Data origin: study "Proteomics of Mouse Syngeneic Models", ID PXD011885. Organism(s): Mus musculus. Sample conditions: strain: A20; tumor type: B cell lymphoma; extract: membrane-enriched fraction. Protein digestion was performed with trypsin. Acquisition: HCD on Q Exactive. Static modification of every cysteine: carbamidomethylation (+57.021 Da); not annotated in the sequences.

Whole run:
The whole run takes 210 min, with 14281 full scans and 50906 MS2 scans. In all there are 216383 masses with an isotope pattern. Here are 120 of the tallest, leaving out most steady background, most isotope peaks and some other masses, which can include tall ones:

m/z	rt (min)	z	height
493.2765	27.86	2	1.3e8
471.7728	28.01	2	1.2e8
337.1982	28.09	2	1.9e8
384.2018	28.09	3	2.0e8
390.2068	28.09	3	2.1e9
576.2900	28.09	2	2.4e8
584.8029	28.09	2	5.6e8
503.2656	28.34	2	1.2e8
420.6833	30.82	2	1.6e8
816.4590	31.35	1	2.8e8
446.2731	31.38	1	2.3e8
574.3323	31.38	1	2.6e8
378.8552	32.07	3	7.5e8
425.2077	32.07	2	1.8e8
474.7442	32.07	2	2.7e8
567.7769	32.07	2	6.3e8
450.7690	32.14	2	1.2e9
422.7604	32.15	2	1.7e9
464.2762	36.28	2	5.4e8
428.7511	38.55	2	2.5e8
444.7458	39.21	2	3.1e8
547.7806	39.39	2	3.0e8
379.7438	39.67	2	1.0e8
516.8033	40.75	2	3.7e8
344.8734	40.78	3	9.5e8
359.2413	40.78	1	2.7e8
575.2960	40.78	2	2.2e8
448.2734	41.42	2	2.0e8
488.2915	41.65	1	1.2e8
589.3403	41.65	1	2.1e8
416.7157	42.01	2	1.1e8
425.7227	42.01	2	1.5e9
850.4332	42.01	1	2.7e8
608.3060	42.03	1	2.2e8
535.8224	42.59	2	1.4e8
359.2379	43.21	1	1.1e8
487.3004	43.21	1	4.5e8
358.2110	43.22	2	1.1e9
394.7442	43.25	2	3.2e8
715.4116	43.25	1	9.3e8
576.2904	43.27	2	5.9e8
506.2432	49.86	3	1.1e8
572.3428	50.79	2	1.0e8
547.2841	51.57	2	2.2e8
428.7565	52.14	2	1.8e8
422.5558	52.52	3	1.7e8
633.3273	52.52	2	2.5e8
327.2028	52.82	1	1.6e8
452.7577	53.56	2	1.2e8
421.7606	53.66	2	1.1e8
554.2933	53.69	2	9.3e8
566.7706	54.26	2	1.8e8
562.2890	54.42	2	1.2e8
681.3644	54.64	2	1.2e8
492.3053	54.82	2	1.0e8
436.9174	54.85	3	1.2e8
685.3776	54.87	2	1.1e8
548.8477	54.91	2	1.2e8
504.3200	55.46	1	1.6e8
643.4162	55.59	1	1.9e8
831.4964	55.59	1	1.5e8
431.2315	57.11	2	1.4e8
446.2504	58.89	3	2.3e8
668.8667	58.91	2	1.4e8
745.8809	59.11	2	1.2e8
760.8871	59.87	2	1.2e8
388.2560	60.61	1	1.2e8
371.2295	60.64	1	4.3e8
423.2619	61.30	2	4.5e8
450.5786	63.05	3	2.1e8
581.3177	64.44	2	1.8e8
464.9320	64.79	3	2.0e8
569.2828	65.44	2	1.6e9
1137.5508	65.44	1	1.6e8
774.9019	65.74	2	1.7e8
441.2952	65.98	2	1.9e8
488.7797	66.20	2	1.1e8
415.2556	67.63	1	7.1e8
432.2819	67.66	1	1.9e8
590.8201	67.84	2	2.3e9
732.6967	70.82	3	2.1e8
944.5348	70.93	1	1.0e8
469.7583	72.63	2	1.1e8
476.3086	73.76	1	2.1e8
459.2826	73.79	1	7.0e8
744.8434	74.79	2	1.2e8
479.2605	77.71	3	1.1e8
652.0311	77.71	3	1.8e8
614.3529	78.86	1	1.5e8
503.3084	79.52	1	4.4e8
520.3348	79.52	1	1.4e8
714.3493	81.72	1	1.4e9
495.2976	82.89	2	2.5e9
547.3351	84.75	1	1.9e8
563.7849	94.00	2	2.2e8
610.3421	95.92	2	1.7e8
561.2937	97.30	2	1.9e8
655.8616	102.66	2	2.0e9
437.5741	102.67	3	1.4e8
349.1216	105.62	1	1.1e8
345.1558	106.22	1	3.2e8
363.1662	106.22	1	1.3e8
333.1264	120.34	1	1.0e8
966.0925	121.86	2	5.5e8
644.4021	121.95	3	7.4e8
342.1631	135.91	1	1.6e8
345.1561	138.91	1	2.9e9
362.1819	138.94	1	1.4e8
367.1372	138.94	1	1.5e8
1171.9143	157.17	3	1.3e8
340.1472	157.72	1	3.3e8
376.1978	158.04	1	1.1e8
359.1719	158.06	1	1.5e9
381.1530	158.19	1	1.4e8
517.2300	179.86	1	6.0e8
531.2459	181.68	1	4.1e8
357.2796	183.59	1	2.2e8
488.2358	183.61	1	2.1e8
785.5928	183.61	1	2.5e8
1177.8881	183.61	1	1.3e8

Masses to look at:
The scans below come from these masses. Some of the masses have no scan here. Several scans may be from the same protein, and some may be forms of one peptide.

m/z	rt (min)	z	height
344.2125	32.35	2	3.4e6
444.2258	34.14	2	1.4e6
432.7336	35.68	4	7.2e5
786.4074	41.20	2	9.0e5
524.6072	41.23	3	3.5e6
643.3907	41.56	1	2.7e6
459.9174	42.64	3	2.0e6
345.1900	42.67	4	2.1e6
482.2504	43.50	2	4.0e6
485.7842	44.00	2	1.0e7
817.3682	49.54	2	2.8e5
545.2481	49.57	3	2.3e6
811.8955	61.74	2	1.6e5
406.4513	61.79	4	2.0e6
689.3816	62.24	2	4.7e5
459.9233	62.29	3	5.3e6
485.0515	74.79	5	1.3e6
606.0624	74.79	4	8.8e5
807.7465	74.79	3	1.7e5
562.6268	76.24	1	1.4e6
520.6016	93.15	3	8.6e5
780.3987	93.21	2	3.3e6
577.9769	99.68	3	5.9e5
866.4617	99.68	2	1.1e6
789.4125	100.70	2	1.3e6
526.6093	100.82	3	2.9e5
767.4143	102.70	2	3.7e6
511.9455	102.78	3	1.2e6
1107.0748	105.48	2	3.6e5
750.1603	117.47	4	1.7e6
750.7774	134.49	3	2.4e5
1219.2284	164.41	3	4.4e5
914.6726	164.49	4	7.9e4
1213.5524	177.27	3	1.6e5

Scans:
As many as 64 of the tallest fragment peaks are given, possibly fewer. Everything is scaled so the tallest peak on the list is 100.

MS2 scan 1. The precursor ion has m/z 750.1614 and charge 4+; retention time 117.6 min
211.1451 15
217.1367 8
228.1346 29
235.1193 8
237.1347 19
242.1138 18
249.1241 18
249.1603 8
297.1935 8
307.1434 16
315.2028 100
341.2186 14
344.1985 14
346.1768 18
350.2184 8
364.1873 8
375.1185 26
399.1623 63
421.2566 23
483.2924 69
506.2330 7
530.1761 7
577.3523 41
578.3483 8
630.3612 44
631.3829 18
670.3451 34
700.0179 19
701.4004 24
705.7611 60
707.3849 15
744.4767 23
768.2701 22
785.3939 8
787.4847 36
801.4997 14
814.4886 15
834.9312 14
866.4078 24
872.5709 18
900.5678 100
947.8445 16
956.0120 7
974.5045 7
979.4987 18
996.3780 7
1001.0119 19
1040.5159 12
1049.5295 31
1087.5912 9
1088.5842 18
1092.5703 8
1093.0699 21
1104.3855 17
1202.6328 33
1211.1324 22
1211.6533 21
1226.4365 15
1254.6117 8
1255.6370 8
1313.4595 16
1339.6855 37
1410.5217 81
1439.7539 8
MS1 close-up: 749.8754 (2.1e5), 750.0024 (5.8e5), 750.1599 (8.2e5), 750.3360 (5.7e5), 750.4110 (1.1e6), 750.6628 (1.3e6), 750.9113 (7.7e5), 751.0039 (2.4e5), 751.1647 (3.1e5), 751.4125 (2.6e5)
Interpreted peaks: [(211.1451, "int PL"), (228.1346, "b3"), (235.1193, "int HP"), (237.1347, "int VH"), (242.1138, "int PGS"), (297.1935, "y3-H2O"), (315.2028, "y3"), (341.2186, "b4"), (350.2184, "int LVH"), (421.2566, "int ALVH"), (483.2924, "y5"), (577.3523, "b6"), (630.3612, "y6"), (670.3451, "y12^2"), (700.0179, "y20^3"), (701.4004, "y7"), (785.3939, "y14^2"), (787.4847, "b8"), (814.4886, "y8"), (834.9312, "y15^2"), (872.5709, "a9"), (900.5678, "b9"), (947.8445, "y27^3"), (956.0120, "b19^2"), (974.5045, "y9"), (1001.0119, "y19^2"), (1040.5159, "y20-H2O^2"), (1049.5295, "y20^2"), (1087.5912, "y10"), (1092.5703, "b21^2"), (1093.0699, "b21^2 M+1"), (1202.6328, "y11"), (1211.1324, "y23^2"), (1339.6855, "y12")]
Sequences that fit:
1) GVALVHPLLPGSSTVMVHDLCLAFPAPAK (prob. 99%)

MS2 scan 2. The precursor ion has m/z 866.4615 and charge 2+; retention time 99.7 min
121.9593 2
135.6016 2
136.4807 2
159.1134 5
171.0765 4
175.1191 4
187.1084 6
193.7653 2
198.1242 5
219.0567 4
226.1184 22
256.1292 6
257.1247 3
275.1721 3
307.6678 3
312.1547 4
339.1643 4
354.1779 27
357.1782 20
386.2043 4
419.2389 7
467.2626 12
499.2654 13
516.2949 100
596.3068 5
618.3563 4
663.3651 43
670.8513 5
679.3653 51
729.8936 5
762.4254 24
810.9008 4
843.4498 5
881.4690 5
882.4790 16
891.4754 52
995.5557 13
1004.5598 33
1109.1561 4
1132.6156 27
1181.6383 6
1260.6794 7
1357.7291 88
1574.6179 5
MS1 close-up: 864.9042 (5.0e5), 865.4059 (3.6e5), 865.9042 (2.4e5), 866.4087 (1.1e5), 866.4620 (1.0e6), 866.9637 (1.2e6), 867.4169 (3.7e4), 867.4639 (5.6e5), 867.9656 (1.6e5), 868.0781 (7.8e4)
Interpreted peaks: [(159.1134, "a2"), (175.1191, "y1"), (187.1084, "b2"), (198.1242, "int PQ-CO"), (226.1184, "int PQ"), (256.1292, "b3-H2O"), (257.1247, "int QQ"), (354.1779, "int PQQ"), (357.1782, "b4-H2O"), (419.2389, "y3"), (467.2626, "int PQQI"), (499.2654, "y4-NH3"), (516.2949, "y4"), (596.3068, "int PQQIE"), (663.3651, "y5"), (670.8513, "y11-NH3^2"), (679.3653, "y11^2"), (729.8936, "y12^2"), (762.4254, "y6"), (891.4754, "y7"), (1004.5598, "y8"), (1132.6156, "y9"), (1260.6794, "y10"), (1357.7291, "y11")]
Sequences that fit:
1) VSSTPQQIEVFPPFR (prob. 99%)

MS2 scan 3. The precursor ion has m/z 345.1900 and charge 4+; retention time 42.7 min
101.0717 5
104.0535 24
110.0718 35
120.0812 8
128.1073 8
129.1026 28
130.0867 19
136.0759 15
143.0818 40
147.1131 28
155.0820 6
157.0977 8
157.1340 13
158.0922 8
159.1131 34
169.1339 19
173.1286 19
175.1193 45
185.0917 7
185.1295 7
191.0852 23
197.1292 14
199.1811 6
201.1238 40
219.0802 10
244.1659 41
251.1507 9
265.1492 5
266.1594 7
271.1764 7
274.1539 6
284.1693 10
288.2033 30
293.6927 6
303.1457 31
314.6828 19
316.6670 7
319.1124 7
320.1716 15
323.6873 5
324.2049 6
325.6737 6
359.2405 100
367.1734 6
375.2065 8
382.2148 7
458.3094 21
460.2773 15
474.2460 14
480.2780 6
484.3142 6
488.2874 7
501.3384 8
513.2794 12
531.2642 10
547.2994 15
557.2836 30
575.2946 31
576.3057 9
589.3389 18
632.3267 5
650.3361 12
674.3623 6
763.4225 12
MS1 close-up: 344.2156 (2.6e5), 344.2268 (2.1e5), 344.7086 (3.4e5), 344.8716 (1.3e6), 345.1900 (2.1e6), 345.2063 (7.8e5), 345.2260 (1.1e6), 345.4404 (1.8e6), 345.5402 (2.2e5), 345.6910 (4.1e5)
Interpreted peaks: [(101.0717, "immonium Q"), (104.0535, "immonium M"), (110.0718, "immonium H"), (129.1026, "y1-H2O"), (130.0867, "y1-NH3"), (147.1131, "y1"), (173.1286, "a2"), (201.1238, "b2"), (266.1594, "y2-H2O"), (284.1693, "y2"), (316.6670, "y5-H2O^2"), (325.6737, "y5^2"), (367.1734, "int HTQ"), (382.2148, "y6^2"), (480.2780, "y8^2"), (513.2794, "y4"), (632.3267, "y5-H2O"), (650.3361, "y5"), (763.4225, "y6")]
Sequences that fit:
1) ISMSPVLHTQHK (prob. 99%)
Likely also present: YRPGTVALR [z=3] - y1 175.1193, y2 288.2033, b2 320.1716, y3 359.2405, y4 458.3094, b4 474.2460, b5 575.2946, b6 674.3623

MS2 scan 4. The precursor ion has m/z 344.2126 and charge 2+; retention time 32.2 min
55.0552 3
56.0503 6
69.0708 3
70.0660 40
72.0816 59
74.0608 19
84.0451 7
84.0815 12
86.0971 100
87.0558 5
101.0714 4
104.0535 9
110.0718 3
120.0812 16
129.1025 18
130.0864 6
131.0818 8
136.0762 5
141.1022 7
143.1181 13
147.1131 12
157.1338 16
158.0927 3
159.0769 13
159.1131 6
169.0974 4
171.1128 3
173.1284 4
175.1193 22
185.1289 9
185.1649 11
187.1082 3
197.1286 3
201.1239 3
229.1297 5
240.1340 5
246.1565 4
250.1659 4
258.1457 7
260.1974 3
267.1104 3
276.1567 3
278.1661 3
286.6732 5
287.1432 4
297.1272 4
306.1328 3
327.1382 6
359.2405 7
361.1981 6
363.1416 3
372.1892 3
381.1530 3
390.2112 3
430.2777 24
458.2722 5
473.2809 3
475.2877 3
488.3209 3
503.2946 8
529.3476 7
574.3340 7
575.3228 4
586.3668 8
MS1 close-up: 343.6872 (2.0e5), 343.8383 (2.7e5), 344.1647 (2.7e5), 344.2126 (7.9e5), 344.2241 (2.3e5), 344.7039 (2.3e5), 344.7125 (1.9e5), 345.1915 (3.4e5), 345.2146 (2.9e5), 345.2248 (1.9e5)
Interpreted peaks: [(72.0816, "immonium V"), (74.0608, "a1"), (86.0971, "immonium L/I"), (131.0818, "a2"), (143.1181, "int VA-CO"), (157.1338, "int AI-CO"), (158.0927, "y1-NH3"), (159.0769, "b2"), (171.1128, "int VA"), (175.1193, "y1"), (185.1289, "int AI"), (229.1297, "y2-NH3"), (240.1340, "b3-H2O"), (246.1565, "y2"), (258.1457, "b3"), (359.2405, "y3"), (430.2777, "y4"), (529.3476, "y5"), (586.3668, "y6")]
Sequences that fit:
1) TGVAIAR (prob. 99%)

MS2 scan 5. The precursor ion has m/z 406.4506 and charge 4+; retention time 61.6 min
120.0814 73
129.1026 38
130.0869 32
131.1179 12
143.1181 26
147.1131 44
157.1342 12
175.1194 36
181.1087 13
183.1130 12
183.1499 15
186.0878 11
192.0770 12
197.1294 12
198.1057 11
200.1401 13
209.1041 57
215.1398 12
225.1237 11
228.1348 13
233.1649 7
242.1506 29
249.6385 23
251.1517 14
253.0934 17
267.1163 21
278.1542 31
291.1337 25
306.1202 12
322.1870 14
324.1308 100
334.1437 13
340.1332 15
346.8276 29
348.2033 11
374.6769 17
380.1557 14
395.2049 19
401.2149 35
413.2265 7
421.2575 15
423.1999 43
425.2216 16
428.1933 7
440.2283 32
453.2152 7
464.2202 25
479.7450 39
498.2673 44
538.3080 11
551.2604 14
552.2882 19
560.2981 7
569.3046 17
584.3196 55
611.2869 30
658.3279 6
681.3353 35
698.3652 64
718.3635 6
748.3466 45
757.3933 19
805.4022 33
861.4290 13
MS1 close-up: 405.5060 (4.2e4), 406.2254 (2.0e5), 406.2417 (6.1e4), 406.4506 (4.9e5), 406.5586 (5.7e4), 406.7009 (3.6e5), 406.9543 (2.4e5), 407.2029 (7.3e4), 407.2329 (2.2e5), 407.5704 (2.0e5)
Interpreted peaks: [(120.0814, "immonium F"), (129.1026, "y1-H2O"), (130.0869, "y1-NH3"), (147.1131, "y1"), (181.1087, "a2"), (209.1041, "b2"), (278.1542, "y2"), (306.1202, "b3-H2O"), (324.1308, "b3"), (348.2033, "int PLH"), (374.6769, "y6^2"), (395.2049, "a4"), (423.1999, "b4"), (464.2202, "y4"), (479.7450, "y8^2"), (551.2604, "b5"), (611.2869, "y5"), (681.3353, "int PLHFGE"), (748.3466, "y6"), (861.4290, "y7")]
Sequences that fit:
1) AHDVQNPLHFGEMK (prob. 99%)

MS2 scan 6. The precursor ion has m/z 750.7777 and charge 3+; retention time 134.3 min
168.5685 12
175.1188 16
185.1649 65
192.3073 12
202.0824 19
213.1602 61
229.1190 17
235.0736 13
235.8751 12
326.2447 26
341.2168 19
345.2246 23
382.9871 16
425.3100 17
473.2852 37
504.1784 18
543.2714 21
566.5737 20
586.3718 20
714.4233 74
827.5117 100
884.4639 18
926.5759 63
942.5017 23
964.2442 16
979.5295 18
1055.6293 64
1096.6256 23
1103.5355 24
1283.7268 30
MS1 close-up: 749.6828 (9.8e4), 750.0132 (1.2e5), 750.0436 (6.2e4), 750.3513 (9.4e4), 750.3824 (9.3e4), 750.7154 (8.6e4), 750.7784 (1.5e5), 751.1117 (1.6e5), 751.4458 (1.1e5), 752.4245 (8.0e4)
Interpreted peaks: [(175.1188, "y1"), (185.1649, "a2"), (213.1602, "b2"), (229.1190, "int DL"), (326.2447, "b3"), (341.2168, "int VLQ"), (345.2246, "y3"), (425.3100, "b4"), (473.2852, "y4"), (586.3718, "y5"), (714.4233, "y6"), (827.5117, "y7"), (926.5759, "y8"), (1055.6293, "y9"), (1096.6256, "b10"), (1283.7268, "y11")]
Sequences that fit:
1) VIIVSQDLVEVEVLQLQAVR (prob. 99%)

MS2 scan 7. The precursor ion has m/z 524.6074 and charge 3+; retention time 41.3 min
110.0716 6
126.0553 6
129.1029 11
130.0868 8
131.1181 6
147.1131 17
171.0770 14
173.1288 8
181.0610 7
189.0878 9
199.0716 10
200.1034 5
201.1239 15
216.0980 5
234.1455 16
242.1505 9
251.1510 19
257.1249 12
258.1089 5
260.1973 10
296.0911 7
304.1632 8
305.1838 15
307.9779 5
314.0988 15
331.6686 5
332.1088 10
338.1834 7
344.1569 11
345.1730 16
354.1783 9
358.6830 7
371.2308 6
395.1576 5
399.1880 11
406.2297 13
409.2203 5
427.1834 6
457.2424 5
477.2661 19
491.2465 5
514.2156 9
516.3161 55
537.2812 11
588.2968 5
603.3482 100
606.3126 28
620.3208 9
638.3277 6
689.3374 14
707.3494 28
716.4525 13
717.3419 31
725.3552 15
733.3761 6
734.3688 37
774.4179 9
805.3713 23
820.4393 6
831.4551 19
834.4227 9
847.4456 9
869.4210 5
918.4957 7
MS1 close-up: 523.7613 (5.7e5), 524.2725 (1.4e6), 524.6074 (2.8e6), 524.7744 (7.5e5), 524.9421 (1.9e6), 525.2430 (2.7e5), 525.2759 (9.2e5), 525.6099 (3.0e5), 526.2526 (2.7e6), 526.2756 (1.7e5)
Interpreted peaks: [(110.0716, "immonium H"), (129.1029, "y1-H2O"), (130.0868, "y1-NH3"), (147.1131, "y1"), (234.1455, "y2"), (251.1510, "b2"), (305.1838, "y3"), (338.1834, "b3"), (354.1783, "b7-H2O^2"), (358.6830, "y7-H2O^2"), (406.2297, "y4"), (409.2203, "b4"), (477.2661, "y5"), (537.2812, "b5"), (588.2968, "y6-H2O"), (606.3126, "y6"), (620.3208, "b6-H2O"), (638.3277, "b6"), (707.3494, "b7-H2O"), (717.3419, "y7-NH3"), (725.3552, "b7"), (734.3688, "y7"), (820.4393, "b8-H2O"), (847.4456, "y8")]
Sequences that fit:
1) LHSAQTSIQEATASK (prob. 99%)

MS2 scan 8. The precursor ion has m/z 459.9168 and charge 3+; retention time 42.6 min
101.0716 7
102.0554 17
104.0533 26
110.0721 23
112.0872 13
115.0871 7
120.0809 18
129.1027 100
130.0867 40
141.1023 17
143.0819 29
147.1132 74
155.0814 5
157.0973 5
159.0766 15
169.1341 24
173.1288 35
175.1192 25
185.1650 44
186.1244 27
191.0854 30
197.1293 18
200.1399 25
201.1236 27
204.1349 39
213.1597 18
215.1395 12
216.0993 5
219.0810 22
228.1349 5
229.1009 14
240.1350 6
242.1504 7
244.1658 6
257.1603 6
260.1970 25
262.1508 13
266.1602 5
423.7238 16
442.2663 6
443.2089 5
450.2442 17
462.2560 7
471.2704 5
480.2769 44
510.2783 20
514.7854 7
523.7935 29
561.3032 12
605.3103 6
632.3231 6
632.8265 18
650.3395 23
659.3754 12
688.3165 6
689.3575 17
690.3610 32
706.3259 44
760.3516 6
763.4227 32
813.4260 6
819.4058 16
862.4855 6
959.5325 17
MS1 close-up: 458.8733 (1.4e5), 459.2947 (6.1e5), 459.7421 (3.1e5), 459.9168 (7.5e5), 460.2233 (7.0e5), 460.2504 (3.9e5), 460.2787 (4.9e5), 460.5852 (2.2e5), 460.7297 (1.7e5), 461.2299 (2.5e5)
Same neutral mass as scan 3, at another charge and at about the same time. Shared peaks include that scan's b2, y1, y5, y6 and y8^2.
Interpreted peaks: [(101.0716, "immonium Q"), (104.0533, "immonium M"), (110.0721, "immonium H"), (129.1027, "y1-H2O"), (130.0867, "y1-NH3"), (147.1132, "y1"), (173.1288, "a2"), (201.1236, "b2"), (266.1602, "y2-H2O"), (471.2704, "y8-H2O^2"), (480.2769, "y8^2"), (514.7854, "y9-H2O^2"), (523.7935, "y9^2"), (632.3231, "y5-H2O"), (632.8265, "y11^2"), (650.3395, "y5"), (763.4227, "y6"), (862.4855, "y7"), (959.5325, "y8")]
Sequences that fit:
1) ISMSPVLHTQHK (prob. 99%)

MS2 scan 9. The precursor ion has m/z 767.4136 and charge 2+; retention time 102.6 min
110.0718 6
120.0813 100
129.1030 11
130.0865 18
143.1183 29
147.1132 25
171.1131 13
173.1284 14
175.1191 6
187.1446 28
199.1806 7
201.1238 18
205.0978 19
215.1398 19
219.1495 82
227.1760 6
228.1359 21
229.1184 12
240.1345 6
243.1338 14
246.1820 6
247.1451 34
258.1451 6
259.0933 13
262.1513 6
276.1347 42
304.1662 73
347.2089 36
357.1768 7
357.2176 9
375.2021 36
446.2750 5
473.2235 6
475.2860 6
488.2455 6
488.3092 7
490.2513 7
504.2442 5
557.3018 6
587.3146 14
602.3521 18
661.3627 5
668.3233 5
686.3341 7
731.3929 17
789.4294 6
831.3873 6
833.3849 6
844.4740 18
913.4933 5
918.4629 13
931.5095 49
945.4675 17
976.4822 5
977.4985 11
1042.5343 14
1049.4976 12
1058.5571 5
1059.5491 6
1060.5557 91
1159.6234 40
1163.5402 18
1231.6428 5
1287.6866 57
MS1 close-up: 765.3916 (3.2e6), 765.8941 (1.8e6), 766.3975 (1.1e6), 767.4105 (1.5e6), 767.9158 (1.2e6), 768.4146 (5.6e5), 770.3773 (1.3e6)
Interpreted peaks: [(120.0813, "immonium F"), (129.1030, "y1-H2O"), (130.0865, "y1-NH3"), (143.1183, "int AV-CO"), (147.1132, "y1"), (171.1131, "int AV"), (173.1284, "int SL-CO"), (201.1238, "int SL"), (205.0978, "int FG"), (215.1398, "int LE-CO"), (219.1495, "a2"), (228.1359, "int NL"), (229.1184, "int VE"), (243.1338, "int LE"), (246.1820, "y2"), (247.1451, "b2"), (276.1347, "int FGA"), (304.1662, "b3"), (347.2089, "a4"), (357.1768, "int LEN"), (357.2176, "y3-H2O"), (375.2021, "b4"), (488.3092, "y4"), (602.3521, "y5"), (731.3929, "y6"), (844.4740, "y7"), (913.4933, "y8-H2O"), (931.5095, "y8"), (1042.5343, "y9-H2O"), (1060.5557, "y9"), (1159.6234, "y10"), (1287.6866, "y12")]
Sequences that fit:
1) VFGAVESLENLEVK (prob. 99%)

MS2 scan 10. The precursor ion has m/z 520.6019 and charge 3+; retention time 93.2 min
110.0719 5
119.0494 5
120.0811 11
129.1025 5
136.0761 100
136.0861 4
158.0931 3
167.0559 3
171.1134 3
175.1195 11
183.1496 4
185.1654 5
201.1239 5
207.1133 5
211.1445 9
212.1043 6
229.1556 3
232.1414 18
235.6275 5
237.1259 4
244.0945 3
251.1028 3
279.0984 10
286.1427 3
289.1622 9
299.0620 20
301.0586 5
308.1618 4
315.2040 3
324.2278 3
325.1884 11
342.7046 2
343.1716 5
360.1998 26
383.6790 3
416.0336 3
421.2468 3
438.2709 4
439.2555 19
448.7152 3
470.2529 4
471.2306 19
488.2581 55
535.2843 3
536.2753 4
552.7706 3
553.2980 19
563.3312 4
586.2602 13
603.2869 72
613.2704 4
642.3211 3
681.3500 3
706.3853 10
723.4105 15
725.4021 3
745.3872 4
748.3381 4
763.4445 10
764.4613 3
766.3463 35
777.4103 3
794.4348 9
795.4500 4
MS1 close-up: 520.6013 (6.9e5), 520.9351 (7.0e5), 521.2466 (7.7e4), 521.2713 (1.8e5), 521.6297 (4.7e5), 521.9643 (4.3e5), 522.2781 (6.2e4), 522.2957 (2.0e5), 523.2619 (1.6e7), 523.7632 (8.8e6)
Interpreted peaks: [(136.0761, "immonium Y"), (158.0931, "y1-NH3"), (171.1134, "int LG"), (175.1195, "y1"), (183.1496, "int PL-CO"), (211.1445, "int PL"), (212.1043, "b2"), (232.1414, "y2"), (244.0945, "int DQ"), (251.1028, "int YD-CO"), (279.0984, "int YD"), (286.1427, "int DLG"), (308.1618, "b3-NH3"), (324.2278, "int PLL"), (325.1884, "b3"), (343.1716, "y3-NH3"), (360.1998, "y3"), (383.6790, "y6^2"), (421.2468, "b4-NH3"), (438.2709, "b4"), (439.2555, "int PLLD"), (471.2306, "y4-NH3"), (488.2581, "y4"), (535.2843, "b5-H2O"), (536.2753, "b5-NH3"), (553.2980, "b5"), (586.2602, "y5-NH3"), (603.2869, "y5"), (706.3853, "b7-NH3"), (723.4105, "b7"), (748.3381, "y6-H2O"), (766.3463, "y6"), (777.4103, "b8-NH3"), (794.4348, "b8")]
Sequences that fit:
1) NPLLDLGAYDQQGR (prob. 99%)

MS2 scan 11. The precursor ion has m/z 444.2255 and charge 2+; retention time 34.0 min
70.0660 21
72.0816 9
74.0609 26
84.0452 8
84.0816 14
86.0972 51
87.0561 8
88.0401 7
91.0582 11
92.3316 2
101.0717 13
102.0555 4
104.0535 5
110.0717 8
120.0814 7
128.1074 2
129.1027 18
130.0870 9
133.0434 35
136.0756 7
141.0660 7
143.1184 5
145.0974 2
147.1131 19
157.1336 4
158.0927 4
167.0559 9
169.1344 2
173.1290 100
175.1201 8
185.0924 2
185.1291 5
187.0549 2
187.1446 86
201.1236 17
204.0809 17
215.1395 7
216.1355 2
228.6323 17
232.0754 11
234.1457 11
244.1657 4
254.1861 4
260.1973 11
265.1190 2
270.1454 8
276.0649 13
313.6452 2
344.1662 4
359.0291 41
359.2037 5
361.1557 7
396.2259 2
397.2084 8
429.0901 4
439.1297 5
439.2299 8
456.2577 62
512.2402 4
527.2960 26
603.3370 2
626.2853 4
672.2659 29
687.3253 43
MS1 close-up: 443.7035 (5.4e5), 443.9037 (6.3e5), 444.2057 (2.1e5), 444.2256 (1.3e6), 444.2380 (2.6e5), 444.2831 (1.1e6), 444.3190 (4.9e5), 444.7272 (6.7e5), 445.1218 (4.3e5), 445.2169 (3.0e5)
Interpreted peaks: [(70.0660, "immonium P"), (86.0972, "immonium L/I"), (133.0434, "immonium C(cam)"), (158.0927, "y1-NH3"), (173.1290, "a2"), (175.1201, "y1"), (185.0924, "int PS"), (201.1236, "b2"), (204.0809, "int CA-CO"), (228.6323, "y4^2"), (232.0754, "int CA"), (344.1662, "y6^2"), (359.2037, "y3"), (361.1557, "b3"), (439.2299, "y4-NH3"), (456.2577, "y4"), (527.2960, "y5"), (687.3253, "y6")]
Sequences that fit:
1) SICAPPSR (prob. 99%)

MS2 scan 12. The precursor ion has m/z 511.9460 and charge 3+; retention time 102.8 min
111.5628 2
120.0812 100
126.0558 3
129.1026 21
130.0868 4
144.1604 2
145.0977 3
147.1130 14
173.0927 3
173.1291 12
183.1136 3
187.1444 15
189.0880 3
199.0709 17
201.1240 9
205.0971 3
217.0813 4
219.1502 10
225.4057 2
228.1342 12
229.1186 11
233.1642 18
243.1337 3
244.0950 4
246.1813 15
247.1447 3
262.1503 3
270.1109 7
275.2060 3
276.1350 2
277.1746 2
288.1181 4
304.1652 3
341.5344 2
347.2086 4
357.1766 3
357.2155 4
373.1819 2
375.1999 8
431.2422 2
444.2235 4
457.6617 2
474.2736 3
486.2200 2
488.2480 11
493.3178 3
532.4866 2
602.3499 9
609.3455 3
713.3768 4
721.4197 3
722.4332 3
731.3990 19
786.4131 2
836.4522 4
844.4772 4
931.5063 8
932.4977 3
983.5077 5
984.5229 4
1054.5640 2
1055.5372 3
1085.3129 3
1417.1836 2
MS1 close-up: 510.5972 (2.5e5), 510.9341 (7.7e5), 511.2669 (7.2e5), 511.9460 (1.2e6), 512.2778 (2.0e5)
Same neutral mass as scan 9, in a different charge state and at about the same time. The peaks in common include that scan's b3, b4, y1, y2, y5, y6, y7 and y8.
Interpreted peaks: [(120.0812, "immonium F"), (129.1026, "y1-H2O"), (130.0868, "y1-NH3"), (147.1130, "y1"), (173.1291, "int SL-CO"), (183.1136, "int SL-H2O"), (189.0880, "int ES-CO"), (199.0709, "int ES-H2O"), (201.1240, "int SL"), (205.0971, "int FG"), (217.0813, "int ES"), (219.1502, "a2"), (228.1342, "int NL"), (229.1186, "int VE"), (243.1337, "int LE"), (244.0950, "int EN"), (246.1813, "y2"), (247.1447, "b2"), (276.1350, "int FGA"), (304.1652, "b3"), (347.2086, "a4"), (357.1766, "int LEN"), (357.2155, "y3-H2O"), (375.1999, "b4"), (474.2736, "b5"), (486.2200, "int ENLE"), (602.3499, "y5"), (713.3768, "y6-H2O"), (731.3990, "y6"), (844.4772, "y7"), (931.5063, "y8")]
Sequences that fit:
1) VFGAVESLENLEVK (prob. 99%)

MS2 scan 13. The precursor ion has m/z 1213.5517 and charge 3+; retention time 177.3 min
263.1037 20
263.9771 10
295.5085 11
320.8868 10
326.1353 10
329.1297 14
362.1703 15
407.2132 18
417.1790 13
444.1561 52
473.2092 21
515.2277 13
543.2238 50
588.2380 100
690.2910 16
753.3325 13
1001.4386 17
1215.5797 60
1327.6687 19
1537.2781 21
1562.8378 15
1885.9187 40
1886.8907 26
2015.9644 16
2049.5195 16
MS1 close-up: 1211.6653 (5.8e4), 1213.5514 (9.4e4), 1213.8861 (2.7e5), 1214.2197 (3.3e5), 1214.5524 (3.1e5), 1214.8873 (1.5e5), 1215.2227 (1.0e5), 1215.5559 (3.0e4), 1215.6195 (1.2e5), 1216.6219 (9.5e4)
Interpreted peaks: [(326.1353, "b3"), (329.1297, "int PAC"), (407.2132, "y3"), (417.1790, "int PGFD"), (473.2092, "b4"), (588.2380, "b5"), (1327.6687, "y11"), (1885.9187, "y17")]
Sequences that fit:
1) [Gln->pyro-Glu]-QDVFDFPACDVFTVEPGFDAALGQYLCSVTMR (prob. 60%)

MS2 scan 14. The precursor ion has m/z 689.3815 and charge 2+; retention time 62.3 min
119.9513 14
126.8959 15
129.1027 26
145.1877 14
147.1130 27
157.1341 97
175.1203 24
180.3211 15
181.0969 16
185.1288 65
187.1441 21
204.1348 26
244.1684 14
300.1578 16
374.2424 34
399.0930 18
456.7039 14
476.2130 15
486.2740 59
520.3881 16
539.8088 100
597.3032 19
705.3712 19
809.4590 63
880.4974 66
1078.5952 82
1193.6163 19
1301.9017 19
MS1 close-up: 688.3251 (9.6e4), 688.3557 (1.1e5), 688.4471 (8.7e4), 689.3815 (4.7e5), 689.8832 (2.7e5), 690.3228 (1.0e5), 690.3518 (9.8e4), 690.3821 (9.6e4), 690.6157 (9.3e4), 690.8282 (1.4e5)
Interpreted peaks: [(129.1027, "y1-H2O"), (147.1130, "y1"), (157.1341, "a2"), (185.1288, "b2"), (204.1348, "y2"), (300.1578, "b3"), (374.2424, "y4"), (539.8088, "y11^2"), (809.4590, "y8"), (880.4974, "y9"), (1078.5952, "y11"), (1193.6163, "y12")]
Sequences that fit:
1) ALDPTAGQLHGLGK (prob. 99%)

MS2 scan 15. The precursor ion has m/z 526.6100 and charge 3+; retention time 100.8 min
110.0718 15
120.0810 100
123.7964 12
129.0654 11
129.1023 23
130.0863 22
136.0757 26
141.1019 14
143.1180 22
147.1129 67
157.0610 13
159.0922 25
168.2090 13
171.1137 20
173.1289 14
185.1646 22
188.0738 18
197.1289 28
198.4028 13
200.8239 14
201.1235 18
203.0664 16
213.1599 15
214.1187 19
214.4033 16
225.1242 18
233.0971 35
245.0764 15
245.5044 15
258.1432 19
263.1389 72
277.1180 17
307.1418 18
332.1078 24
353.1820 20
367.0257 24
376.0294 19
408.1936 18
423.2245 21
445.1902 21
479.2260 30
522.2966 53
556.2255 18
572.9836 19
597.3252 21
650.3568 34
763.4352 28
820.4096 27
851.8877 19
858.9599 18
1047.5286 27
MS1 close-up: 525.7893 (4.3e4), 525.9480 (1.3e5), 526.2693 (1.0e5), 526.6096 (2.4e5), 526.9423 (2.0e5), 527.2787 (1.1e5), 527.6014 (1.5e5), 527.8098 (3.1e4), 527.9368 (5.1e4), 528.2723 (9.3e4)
Interpreted peaks: [(120.0810, "immonium F"), (129.1023, "y1-H2O"), (130.0863, "y1-NH3"), (147.1129, "y1"), (225.1242, "b2-H2O"), (258.1432, "y2-H2O"), (332.1078, "int SDE"), (423.2245, "y3"), (445.1902, "b4"), (522.2966, "y4"), (556.2255, "b5-H2O"), (650.3568, "y5"), (763.4352, "y6")]
Sequences that fit:
1) ELSDEIQIQVFEK (prob. 99%)

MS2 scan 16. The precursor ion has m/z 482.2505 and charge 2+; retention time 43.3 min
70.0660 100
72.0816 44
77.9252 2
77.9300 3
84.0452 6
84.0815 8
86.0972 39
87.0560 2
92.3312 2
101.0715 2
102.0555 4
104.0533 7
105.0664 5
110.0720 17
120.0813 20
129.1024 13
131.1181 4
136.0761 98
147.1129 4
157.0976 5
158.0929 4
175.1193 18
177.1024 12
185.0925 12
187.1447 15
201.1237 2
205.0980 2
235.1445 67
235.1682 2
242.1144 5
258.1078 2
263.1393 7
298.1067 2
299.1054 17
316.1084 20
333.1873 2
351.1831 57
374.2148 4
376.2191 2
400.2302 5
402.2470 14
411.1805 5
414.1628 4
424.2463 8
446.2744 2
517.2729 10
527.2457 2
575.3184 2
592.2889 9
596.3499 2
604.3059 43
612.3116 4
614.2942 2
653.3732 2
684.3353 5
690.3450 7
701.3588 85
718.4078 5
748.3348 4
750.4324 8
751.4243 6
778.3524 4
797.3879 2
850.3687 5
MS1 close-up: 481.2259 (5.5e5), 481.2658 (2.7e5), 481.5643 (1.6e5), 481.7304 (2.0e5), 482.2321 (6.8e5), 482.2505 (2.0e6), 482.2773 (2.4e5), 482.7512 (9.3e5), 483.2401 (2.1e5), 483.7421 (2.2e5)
Interpreted peaks: [(70.0660, "immonium P"), (72.0816, "immonium V"), (86.0972, "immonium L/I"), (87.0560, "immonium N"), (136.0761, "immonium Y"), (157.0976, "int PS-CO"), (158.0929, "y1-NH3"), (175.1193, "y1"), (185.0925, "int PS"), (235.1445, "a2"), (263.1393, "b2"), (351.1831, "y6^2"), (402.2470, "y3"), (414.1628, "int PSDN"), (517.2729, "y4"), (527.2457, "int PSDNI"), (604.3059, "y5"), (684.3353, "y6-NH3"), (701.3588, "y6")]
Sequences that fit:
1) VYPSDNIR (prob. 99%)

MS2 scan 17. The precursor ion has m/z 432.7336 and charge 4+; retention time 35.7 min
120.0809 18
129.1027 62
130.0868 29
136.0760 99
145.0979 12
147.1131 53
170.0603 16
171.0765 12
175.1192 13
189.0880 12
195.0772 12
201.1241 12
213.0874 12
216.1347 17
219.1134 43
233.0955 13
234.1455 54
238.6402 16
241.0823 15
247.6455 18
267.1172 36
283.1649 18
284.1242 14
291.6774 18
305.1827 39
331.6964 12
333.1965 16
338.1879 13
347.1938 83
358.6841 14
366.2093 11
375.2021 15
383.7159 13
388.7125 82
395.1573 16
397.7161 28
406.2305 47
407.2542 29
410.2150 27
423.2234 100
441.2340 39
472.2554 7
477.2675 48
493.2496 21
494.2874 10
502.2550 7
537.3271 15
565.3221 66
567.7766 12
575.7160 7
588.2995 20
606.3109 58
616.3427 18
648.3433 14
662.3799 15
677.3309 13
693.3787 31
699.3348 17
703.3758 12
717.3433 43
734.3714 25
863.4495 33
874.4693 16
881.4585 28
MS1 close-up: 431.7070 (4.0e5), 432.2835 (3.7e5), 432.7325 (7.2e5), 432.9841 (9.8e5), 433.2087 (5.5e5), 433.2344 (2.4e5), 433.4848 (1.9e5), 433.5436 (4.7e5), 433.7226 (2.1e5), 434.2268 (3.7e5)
Against scan 7, this peptide measures about 156.10 Da heavier. Shared peaks include that scan's y1, y2, y3, y4, y5, y6 and y7. Shifted by that mass: that scan's b2 to 407.2542 (b3 here), b3 to 494.2874 (b4 here), b4 to 565.3221 (b5 here), b5 to 693.3787 (b6 here), b7 to 881.4585 (b8 here).
Interpreted peaks: [(129.1027, "y1-H2O"), (130.0868, "y1-NH3"), (147.1131, "y1"), (171.0765, "int TS-H2O"), (189.0880, "int TS"), (201.1241, "int SI"), (216.1347, "y2-H2O"), (234.1455, "y2"), (238.6402, "b4-H2O^2"), (247.6455, "b4^2"), (283.1649, "b5^2"), (305.1827, "y3"), (338.1879, "b6-H2O^2"), (347.1938, "b6^2"), (358.6841, "y7-H2O^2"), (388.7125, "b7-H2O^2"), (397.7161, "b7^2"), (406.2305, "y4"), (407.2542, "b3"), (441.2340, "b8^2"), (477.2675, "y5"), (494.2874, "b4"), (537.3271, "a5"), (565.3221, "b5"), (588.2995, "y6-H2O"), (606.3109, "y6"), (693.3787, "b6"), (717.3433, "y7-NH3"), (734.3714, "y7"), (863.4495, "b8-H2O"), (881.4585, "b8")]
Sequences that fit:
1) RLHSAQTSIQEATASK (prob. 99%)

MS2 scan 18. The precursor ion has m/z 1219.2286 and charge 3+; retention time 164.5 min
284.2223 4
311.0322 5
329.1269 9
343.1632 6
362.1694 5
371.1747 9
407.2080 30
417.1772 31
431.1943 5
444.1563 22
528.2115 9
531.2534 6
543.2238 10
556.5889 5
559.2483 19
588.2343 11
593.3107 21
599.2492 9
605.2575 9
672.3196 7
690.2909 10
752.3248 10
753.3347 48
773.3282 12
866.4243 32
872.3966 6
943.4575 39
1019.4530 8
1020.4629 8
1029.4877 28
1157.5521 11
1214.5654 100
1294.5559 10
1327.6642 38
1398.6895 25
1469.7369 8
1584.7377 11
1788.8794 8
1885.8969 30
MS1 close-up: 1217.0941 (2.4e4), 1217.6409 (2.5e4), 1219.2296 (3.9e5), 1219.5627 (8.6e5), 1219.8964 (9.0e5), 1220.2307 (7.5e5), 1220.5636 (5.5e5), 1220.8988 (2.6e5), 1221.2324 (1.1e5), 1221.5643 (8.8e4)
Interpreted peaks: [(329.1269, "int PAC"), (343.1632, "b3"), (362.1694, "int DVF"), (407.2080, "y3"), (417.1772, "int PGFD"), (431.1943, "int DFPA"), (444.1563, "int PACD"), (543.2238, "int PACDV"), (559.2483, "int PGFDAA"), (588.2343, "b5-NH3"), (593.3107, "y5"), (605.2575, "b5"), (690.2909, "int PACDVF"), (752.3248, "b6"), (753.3347, "y6"), (866.4243, "y7"), (943.4575, "y17^2"), (1029.4877, "y8"), (1157.5521, "y9"), (1214.5654, "y10"), (1294.5559, "b11"), (1327.6642, "y11"), (1398.6895, "y12"), (1469.7369, "y13"), (1584.7377, "y14"), (1885.8969, "y17")]
Sequences that fit:
1) QDVFDFPACDVFTVEPGFDAALGQYLCSVTMR (prob. 99%)

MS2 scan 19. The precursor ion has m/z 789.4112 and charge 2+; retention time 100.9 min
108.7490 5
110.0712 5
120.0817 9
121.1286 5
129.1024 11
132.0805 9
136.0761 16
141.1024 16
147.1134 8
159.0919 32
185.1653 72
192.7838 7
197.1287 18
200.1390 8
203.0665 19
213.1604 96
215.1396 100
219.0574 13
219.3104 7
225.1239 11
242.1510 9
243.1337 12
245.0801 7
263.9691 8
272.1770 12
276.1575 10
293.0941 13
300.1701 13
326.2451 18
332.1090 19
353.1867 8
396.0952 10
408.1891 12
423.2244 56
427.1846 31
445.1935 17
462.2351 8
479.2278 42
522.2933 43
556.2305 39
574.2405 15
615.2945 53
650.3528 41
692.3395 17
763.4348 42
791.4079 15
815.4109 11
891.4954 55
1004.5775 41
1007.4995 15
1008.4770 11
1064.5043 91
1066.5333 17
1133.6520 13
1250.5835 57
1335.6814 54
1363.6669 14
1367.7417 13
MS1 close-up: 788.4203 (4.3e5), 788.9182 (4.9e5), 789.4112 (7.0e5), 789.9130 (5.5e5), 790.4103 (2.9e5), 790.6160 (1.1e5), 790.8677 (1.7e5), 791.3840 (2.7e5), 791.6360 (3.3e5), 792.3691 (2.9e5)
The same neutral mass as scan 15, in a different charge state and at about the same time. Shared peaks include scan 15's b4, y1, y3, y4, y5 and y6.
Interpreted peaks: [(120.0817, "immonium F"), (129.1024, "y1-H2O"), (147.1134, "y1"), (203.0665, "int SD"), (215.1396, "a2"), (225.1239, "b2-H2O"), (242.1510, "int IQ"), (243.1337, "b2"), (276.1575, "y2"), (332.1090, "int SDE"), (423.2244, "y3"), (427.1846, "b4-H2O"), (445.1935, "b4"), (522.2933, "y4"), (556.2305, "b5-H2O"), (574.2405, "b5"), (650.3528, "y5"), (763.4348, "y6"), (891.4954, "y7"), (1004.5775, "y8"), (1335.6814, "y11")]
Sequences that fit:
1) ELSDEIQIQVFEK (prob. 99%)

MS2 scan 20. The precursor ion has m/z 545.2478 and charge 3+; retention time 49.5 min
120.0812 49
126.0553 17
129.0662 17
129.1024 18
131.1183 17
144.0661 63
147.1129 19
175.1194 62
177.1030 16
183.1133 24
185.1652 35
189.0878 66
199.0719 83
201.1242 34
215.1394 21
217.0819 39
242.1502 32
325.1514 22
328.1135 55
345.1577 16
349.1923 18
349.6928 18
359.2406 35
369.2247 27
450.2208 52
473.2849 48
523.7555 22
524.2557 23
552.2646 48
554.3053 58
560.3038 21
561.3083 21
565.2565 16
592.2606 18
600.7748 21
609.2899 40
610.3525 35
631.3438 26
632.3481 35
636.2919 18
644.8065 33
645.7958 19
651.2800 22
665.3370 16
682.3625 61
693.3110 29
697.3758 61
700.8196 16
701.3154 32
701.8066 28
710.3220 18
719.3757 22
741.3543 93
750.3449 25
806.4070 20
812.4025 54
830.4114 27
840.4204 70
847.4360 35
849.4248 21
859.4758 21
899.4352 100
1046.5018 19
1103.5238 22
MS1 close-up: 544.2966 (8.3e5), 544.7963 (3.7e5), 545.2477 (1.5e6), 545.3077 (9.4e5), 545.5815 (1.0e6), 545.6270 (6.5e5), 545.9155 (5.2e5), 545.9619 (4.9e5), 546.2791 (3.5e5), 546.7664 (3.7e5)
Interpreted peaks: [(120.0812, "immonium F"), (175.1194, "y1"), (189.0878, "a2"), (199.0719, "b2-H2O"), (217.0819, "b2"), (328.1135, "b3-H2O"), (349.1923, "y6^2"), (359.2406, "y3"), (450.2208, "y8^2"), (473.2849, "y4"), (523.7555, "y9^2"), (524.2557, "y9^2 M+1"), (552.2646, "y10^2"), (600.7748, "y11-NH3^2"), (609.2899, "y11^2"), (636.2919, "y12-NH3^2"), (644.8065, "y12^2"), (697.3758, "y6"), (700.8196, "y13-NH3^2"), (812.4025, "y7"), (899.4352, "y8"), (1046.5018, "y9"), (1103.5238, "y10")]
Sequences that fit:
1) DTEANGFSDSHNALR (prob. 99%)

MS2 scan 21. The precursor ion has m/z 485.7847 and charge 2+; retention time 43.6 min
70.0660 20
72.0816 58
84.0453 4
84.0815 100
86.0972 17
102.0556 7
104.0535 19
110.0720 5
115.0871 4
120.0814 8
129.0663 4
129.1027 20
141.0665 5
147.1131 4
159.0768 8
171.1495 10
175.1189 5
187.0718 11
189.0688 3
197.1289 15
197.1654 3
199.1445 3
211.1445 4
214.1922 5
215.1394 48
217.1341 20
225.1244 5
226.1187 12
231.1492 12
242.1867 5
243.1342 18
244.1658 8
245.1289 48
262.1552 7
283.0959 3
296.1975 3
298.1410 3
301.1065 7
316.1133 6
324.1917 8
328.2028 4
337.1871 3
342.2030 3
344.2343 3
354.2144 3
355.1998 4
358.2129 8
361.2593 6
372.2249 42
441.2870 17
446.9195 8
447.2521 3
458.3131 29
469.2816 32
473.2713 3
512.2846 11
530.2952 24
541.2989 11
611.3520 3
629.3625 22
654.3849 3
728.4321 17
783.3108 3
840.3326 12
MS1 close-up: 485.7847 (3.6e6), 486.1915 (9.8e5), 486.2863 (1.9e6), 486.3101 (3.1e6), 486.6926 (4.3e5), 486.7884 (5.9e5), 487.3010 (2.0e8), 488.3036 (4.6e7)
Interpreted peaks: [(70.0660, "immonium P"), (72.0816, "immonium V"), (84.0453, "immonium E-H2O"), (84.0815, "immonium K-NH3"), (86.0972, "immonium L/I"), (102.0556, "a1"), (129.1027, "y1-H2O"), (147.1131, "y1"), (215.1394, "a2"), (225.1244, "b2-H2O"), (243.1342, "b2"), (324.1917, "b3-H2O"), (342.2030, "b3"), (354.2144, "y3-H2O"), (355.1998, "y3-NH3"), (372.2249, "y3"), (473.2713, "y4"), (512.2846, "y5-H2O"), (530.2952, "y5"), (611.3520, "y6-H2O"), (629.3625, "y6"), (728.4321, "y7")]
Sequences that fit:
1) EIVVGTPQK (prob. 99%)

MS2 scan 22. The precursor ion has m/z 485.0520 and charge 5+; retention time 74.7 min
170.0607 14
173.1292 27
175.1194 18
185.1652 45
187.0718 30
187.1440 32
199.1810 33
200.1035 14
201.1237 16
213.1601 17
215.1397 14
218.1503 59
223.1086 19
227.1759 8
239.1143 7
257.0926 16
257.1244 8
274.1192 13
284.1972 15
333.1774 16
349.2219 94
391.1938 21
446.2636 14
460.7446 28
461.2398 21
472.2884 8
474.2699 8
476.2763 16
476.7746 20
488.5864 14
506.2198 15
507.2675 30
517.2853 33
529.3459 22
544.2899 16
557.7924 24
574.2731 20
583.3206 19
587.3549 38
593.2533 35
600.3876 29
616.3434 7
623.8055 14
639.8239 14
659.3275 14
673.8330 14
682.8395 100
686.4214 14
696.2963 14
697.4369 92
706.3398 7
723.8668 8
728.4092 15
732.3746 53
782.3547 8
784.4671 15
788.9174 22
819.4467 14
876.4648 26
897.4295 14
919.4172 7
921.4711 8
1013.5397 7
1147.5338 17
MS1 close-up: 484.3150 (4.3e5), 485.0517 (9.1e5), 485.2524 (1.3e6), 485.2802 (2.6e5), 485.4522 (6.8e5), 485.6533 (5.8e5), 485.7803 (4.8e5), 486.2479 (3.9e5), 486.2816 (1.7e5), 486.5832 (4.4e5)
Interpreted peaks: [(187.0718, "b2"), (201.1237, "y2-NH3"), (218.1503, "y2"), (257.1244, "int AQG"), (333.1774, "y3"), (446.2636, "y4"), (488.5864, "y13^3"), (507.2675, "y9^2"), (557.7924, "y10^2"), (583.3206, "y5"), (659.3275, "b19^3"), (673.8330, "y12-H2O^2"), (682.8395, "y12^2"), (723.8668, "y13-NH3^2"), (732.3746, "y13^2"), (788.9174, "y14^2"), (819.4467, "y7"), (876.4648, "y8")]
Sequences that fit:
1) ADAQGSTTLLVSYTHGHVHLDAK (prob. 99%)

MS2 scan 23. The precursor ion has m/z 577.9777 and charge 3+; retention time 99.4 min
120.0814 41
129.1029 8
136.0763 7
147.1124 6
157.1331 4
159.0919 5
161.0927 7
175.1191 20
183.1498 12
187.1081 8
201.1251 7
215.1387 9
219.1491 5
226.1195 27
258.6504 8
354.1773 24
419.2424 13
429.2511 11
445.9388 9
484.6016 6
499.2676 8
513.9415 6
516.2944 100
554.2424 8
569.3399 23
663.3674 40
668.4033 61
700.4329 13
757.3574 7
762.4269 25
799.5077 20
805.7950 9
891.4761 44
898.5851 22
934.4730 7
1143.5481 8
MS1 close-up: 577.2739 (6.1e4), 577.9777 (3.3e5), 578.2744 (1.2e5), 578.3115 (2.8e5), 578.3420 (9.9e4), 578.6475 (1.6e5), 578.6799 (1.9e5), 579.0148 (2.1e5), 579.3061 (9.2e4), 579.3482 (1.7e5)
Same neutral mass as scan 2, in a different charge state and at about the same time. Shared peaks include scan 2's b2, y1, y3, y4, y5, y6 and y7.
Interpreted peaks: [(120.0814, "immonium F"), (175.1191, "y1"), (187.1081, "b2"), (226.1195, "int PQ"), (258.6504, "y4^2"), (354.1773, "int PQQ"), (419.2424, "y3"), (499.2676, "y4-NH3"), (516.2944, "y4"), (663.3674, "y5"), (762.4269, "y6"), (891.4761, "y7")]
Sequences that fit:
1) VSSTPQQIEVFPPFR (prob. 99%)

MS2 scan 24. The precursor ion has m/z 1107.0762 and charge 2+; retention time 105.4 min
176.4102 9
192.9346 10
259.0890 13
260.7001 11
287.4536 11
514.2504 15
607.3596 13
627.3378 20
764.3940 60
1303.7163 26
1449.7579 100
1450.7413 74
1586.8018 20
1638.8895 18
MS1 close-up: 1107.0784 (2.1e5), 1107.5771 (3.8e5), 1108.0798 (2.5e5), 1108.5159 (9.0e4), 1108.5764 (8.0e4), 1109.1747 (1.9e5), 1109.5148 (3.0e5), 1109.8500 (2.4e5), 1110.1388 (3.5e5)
Interpreted peaks: [(514.2504, "b5"), (627.3378, "b6"), (764.3940, "b7"), (1449.7579, "y12"), (1586.8018, "y13")]
Sequences that fit:
1) EAIEALHPESLISCQLQFK (prob. 60%)

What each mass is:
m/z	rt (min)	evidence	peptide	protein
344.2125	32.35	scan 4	TGVAIAR	Nup210
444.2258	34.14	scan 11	SICAPPSR	Nup210
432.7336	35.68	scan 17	RLHSAQTSIQEATASK	Nup210
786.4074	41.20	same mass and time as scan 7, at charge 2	LHSAQTSIQEATASK	Nup210
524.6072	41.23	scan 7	LHSAQTSIQEATASK	Nup210
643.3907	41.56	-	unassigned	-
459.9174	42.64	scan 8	ISMSPVLHTQHK	Nup210
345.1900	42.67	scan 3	ISMSPVLHTQHK	Nup210
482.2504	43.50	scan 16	VYPSDNIR	Nup210
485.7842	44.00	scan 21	EIVVGTPQK	Nup210
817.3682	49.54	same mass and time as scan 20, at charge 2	DTEANGFSDSHNALR	Nup210
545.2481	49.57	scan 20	DTEANGFSDSHNALR	Nup210
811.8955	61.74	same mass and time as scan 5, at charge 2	AHDVQNPLHFGEMK	Nup210
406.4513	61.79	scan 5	AHDVQNPLHFGEMK	Nup210
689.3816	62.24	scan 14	ALDPTAGQLHGLGK	Nup210
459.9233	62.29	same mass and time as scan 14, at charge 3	ALDPTAGQLHGLGK	Nup210
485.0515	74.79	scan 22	ADAQGSTTLLVSYTHGHVHLDAK	Nup210
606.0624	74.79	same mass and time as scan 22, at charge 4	ADAQGSTTLLVSYTHGHVHLDAK	Nup210
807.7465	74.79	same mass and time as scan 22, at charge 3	ADAQGSTTLLVSYTHGHVHLDAK	Nup210
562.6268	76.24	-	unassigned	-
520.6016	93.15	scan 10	NPLLDLGAYDQQGR	Nup210
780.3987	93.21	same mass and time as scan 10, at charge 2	NPLLDLGAYDQQGR	Nup210
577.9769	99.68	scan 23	VSSTPQQIEVFPPFR	Nup210
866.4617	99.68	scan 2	VSSTPQQIEVFPPFR	Nup210
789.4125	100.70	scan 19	ELSDEIQIQVFEK	Nup210
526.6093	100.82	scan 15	ELSDEIQIQVFEK	Nup210
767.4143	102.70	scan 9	VFGAVESLENLEVK	Nup210
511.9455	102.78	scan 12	VFGAVESLENLEVK	Nup210
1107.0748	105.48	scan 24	EAIEALHPESLISCQLQFK (uncertain)	Nup210, if the peptide is right
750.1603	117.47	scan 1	GVALVHPLLPGSSTVMVHDLCLAFPAPAK	Nup210
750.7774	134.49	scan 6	VIIVSQDLVEVEVLQLQAVR	Nup210
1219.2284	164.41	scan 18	QDVFDFPACDVFTVEPGFDAALGQYLCSVTMR	Nup210
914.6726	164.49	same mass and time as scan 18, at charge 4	QDVFDFPACDVFTVEPGFDAALGQYLCSVTMR	Nup210
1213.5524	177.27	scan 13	[Gln->pyro-Glu]-QDVFDFPACDVFTVEPGFDAALGQYLCSVTMR (uncertain)	Nup210, if the peptide is right

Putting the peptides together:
- Scans 1, 2, 3, 4, 5, 6, 7, 8, 9, 10, 11, 12, 14, 15, 16, 17, 18, 19, 20, 21, 22 and 23: 18 peptides of Nuclear pore membrane glycoprotein 210 (Nup210, Q9QY81). These scans cover residues 164-178, 380-387, 516-529, 612-634, 744-751, 784-797, 942-970, 1068-1082, 1152-1171, 1259-1285, 1379-1390, 1522-1528, 1548-1556, 1561-1576, 1617-1648 and 1711-1724 of its 1886 residues. Scans 13 and 24 may belong here too.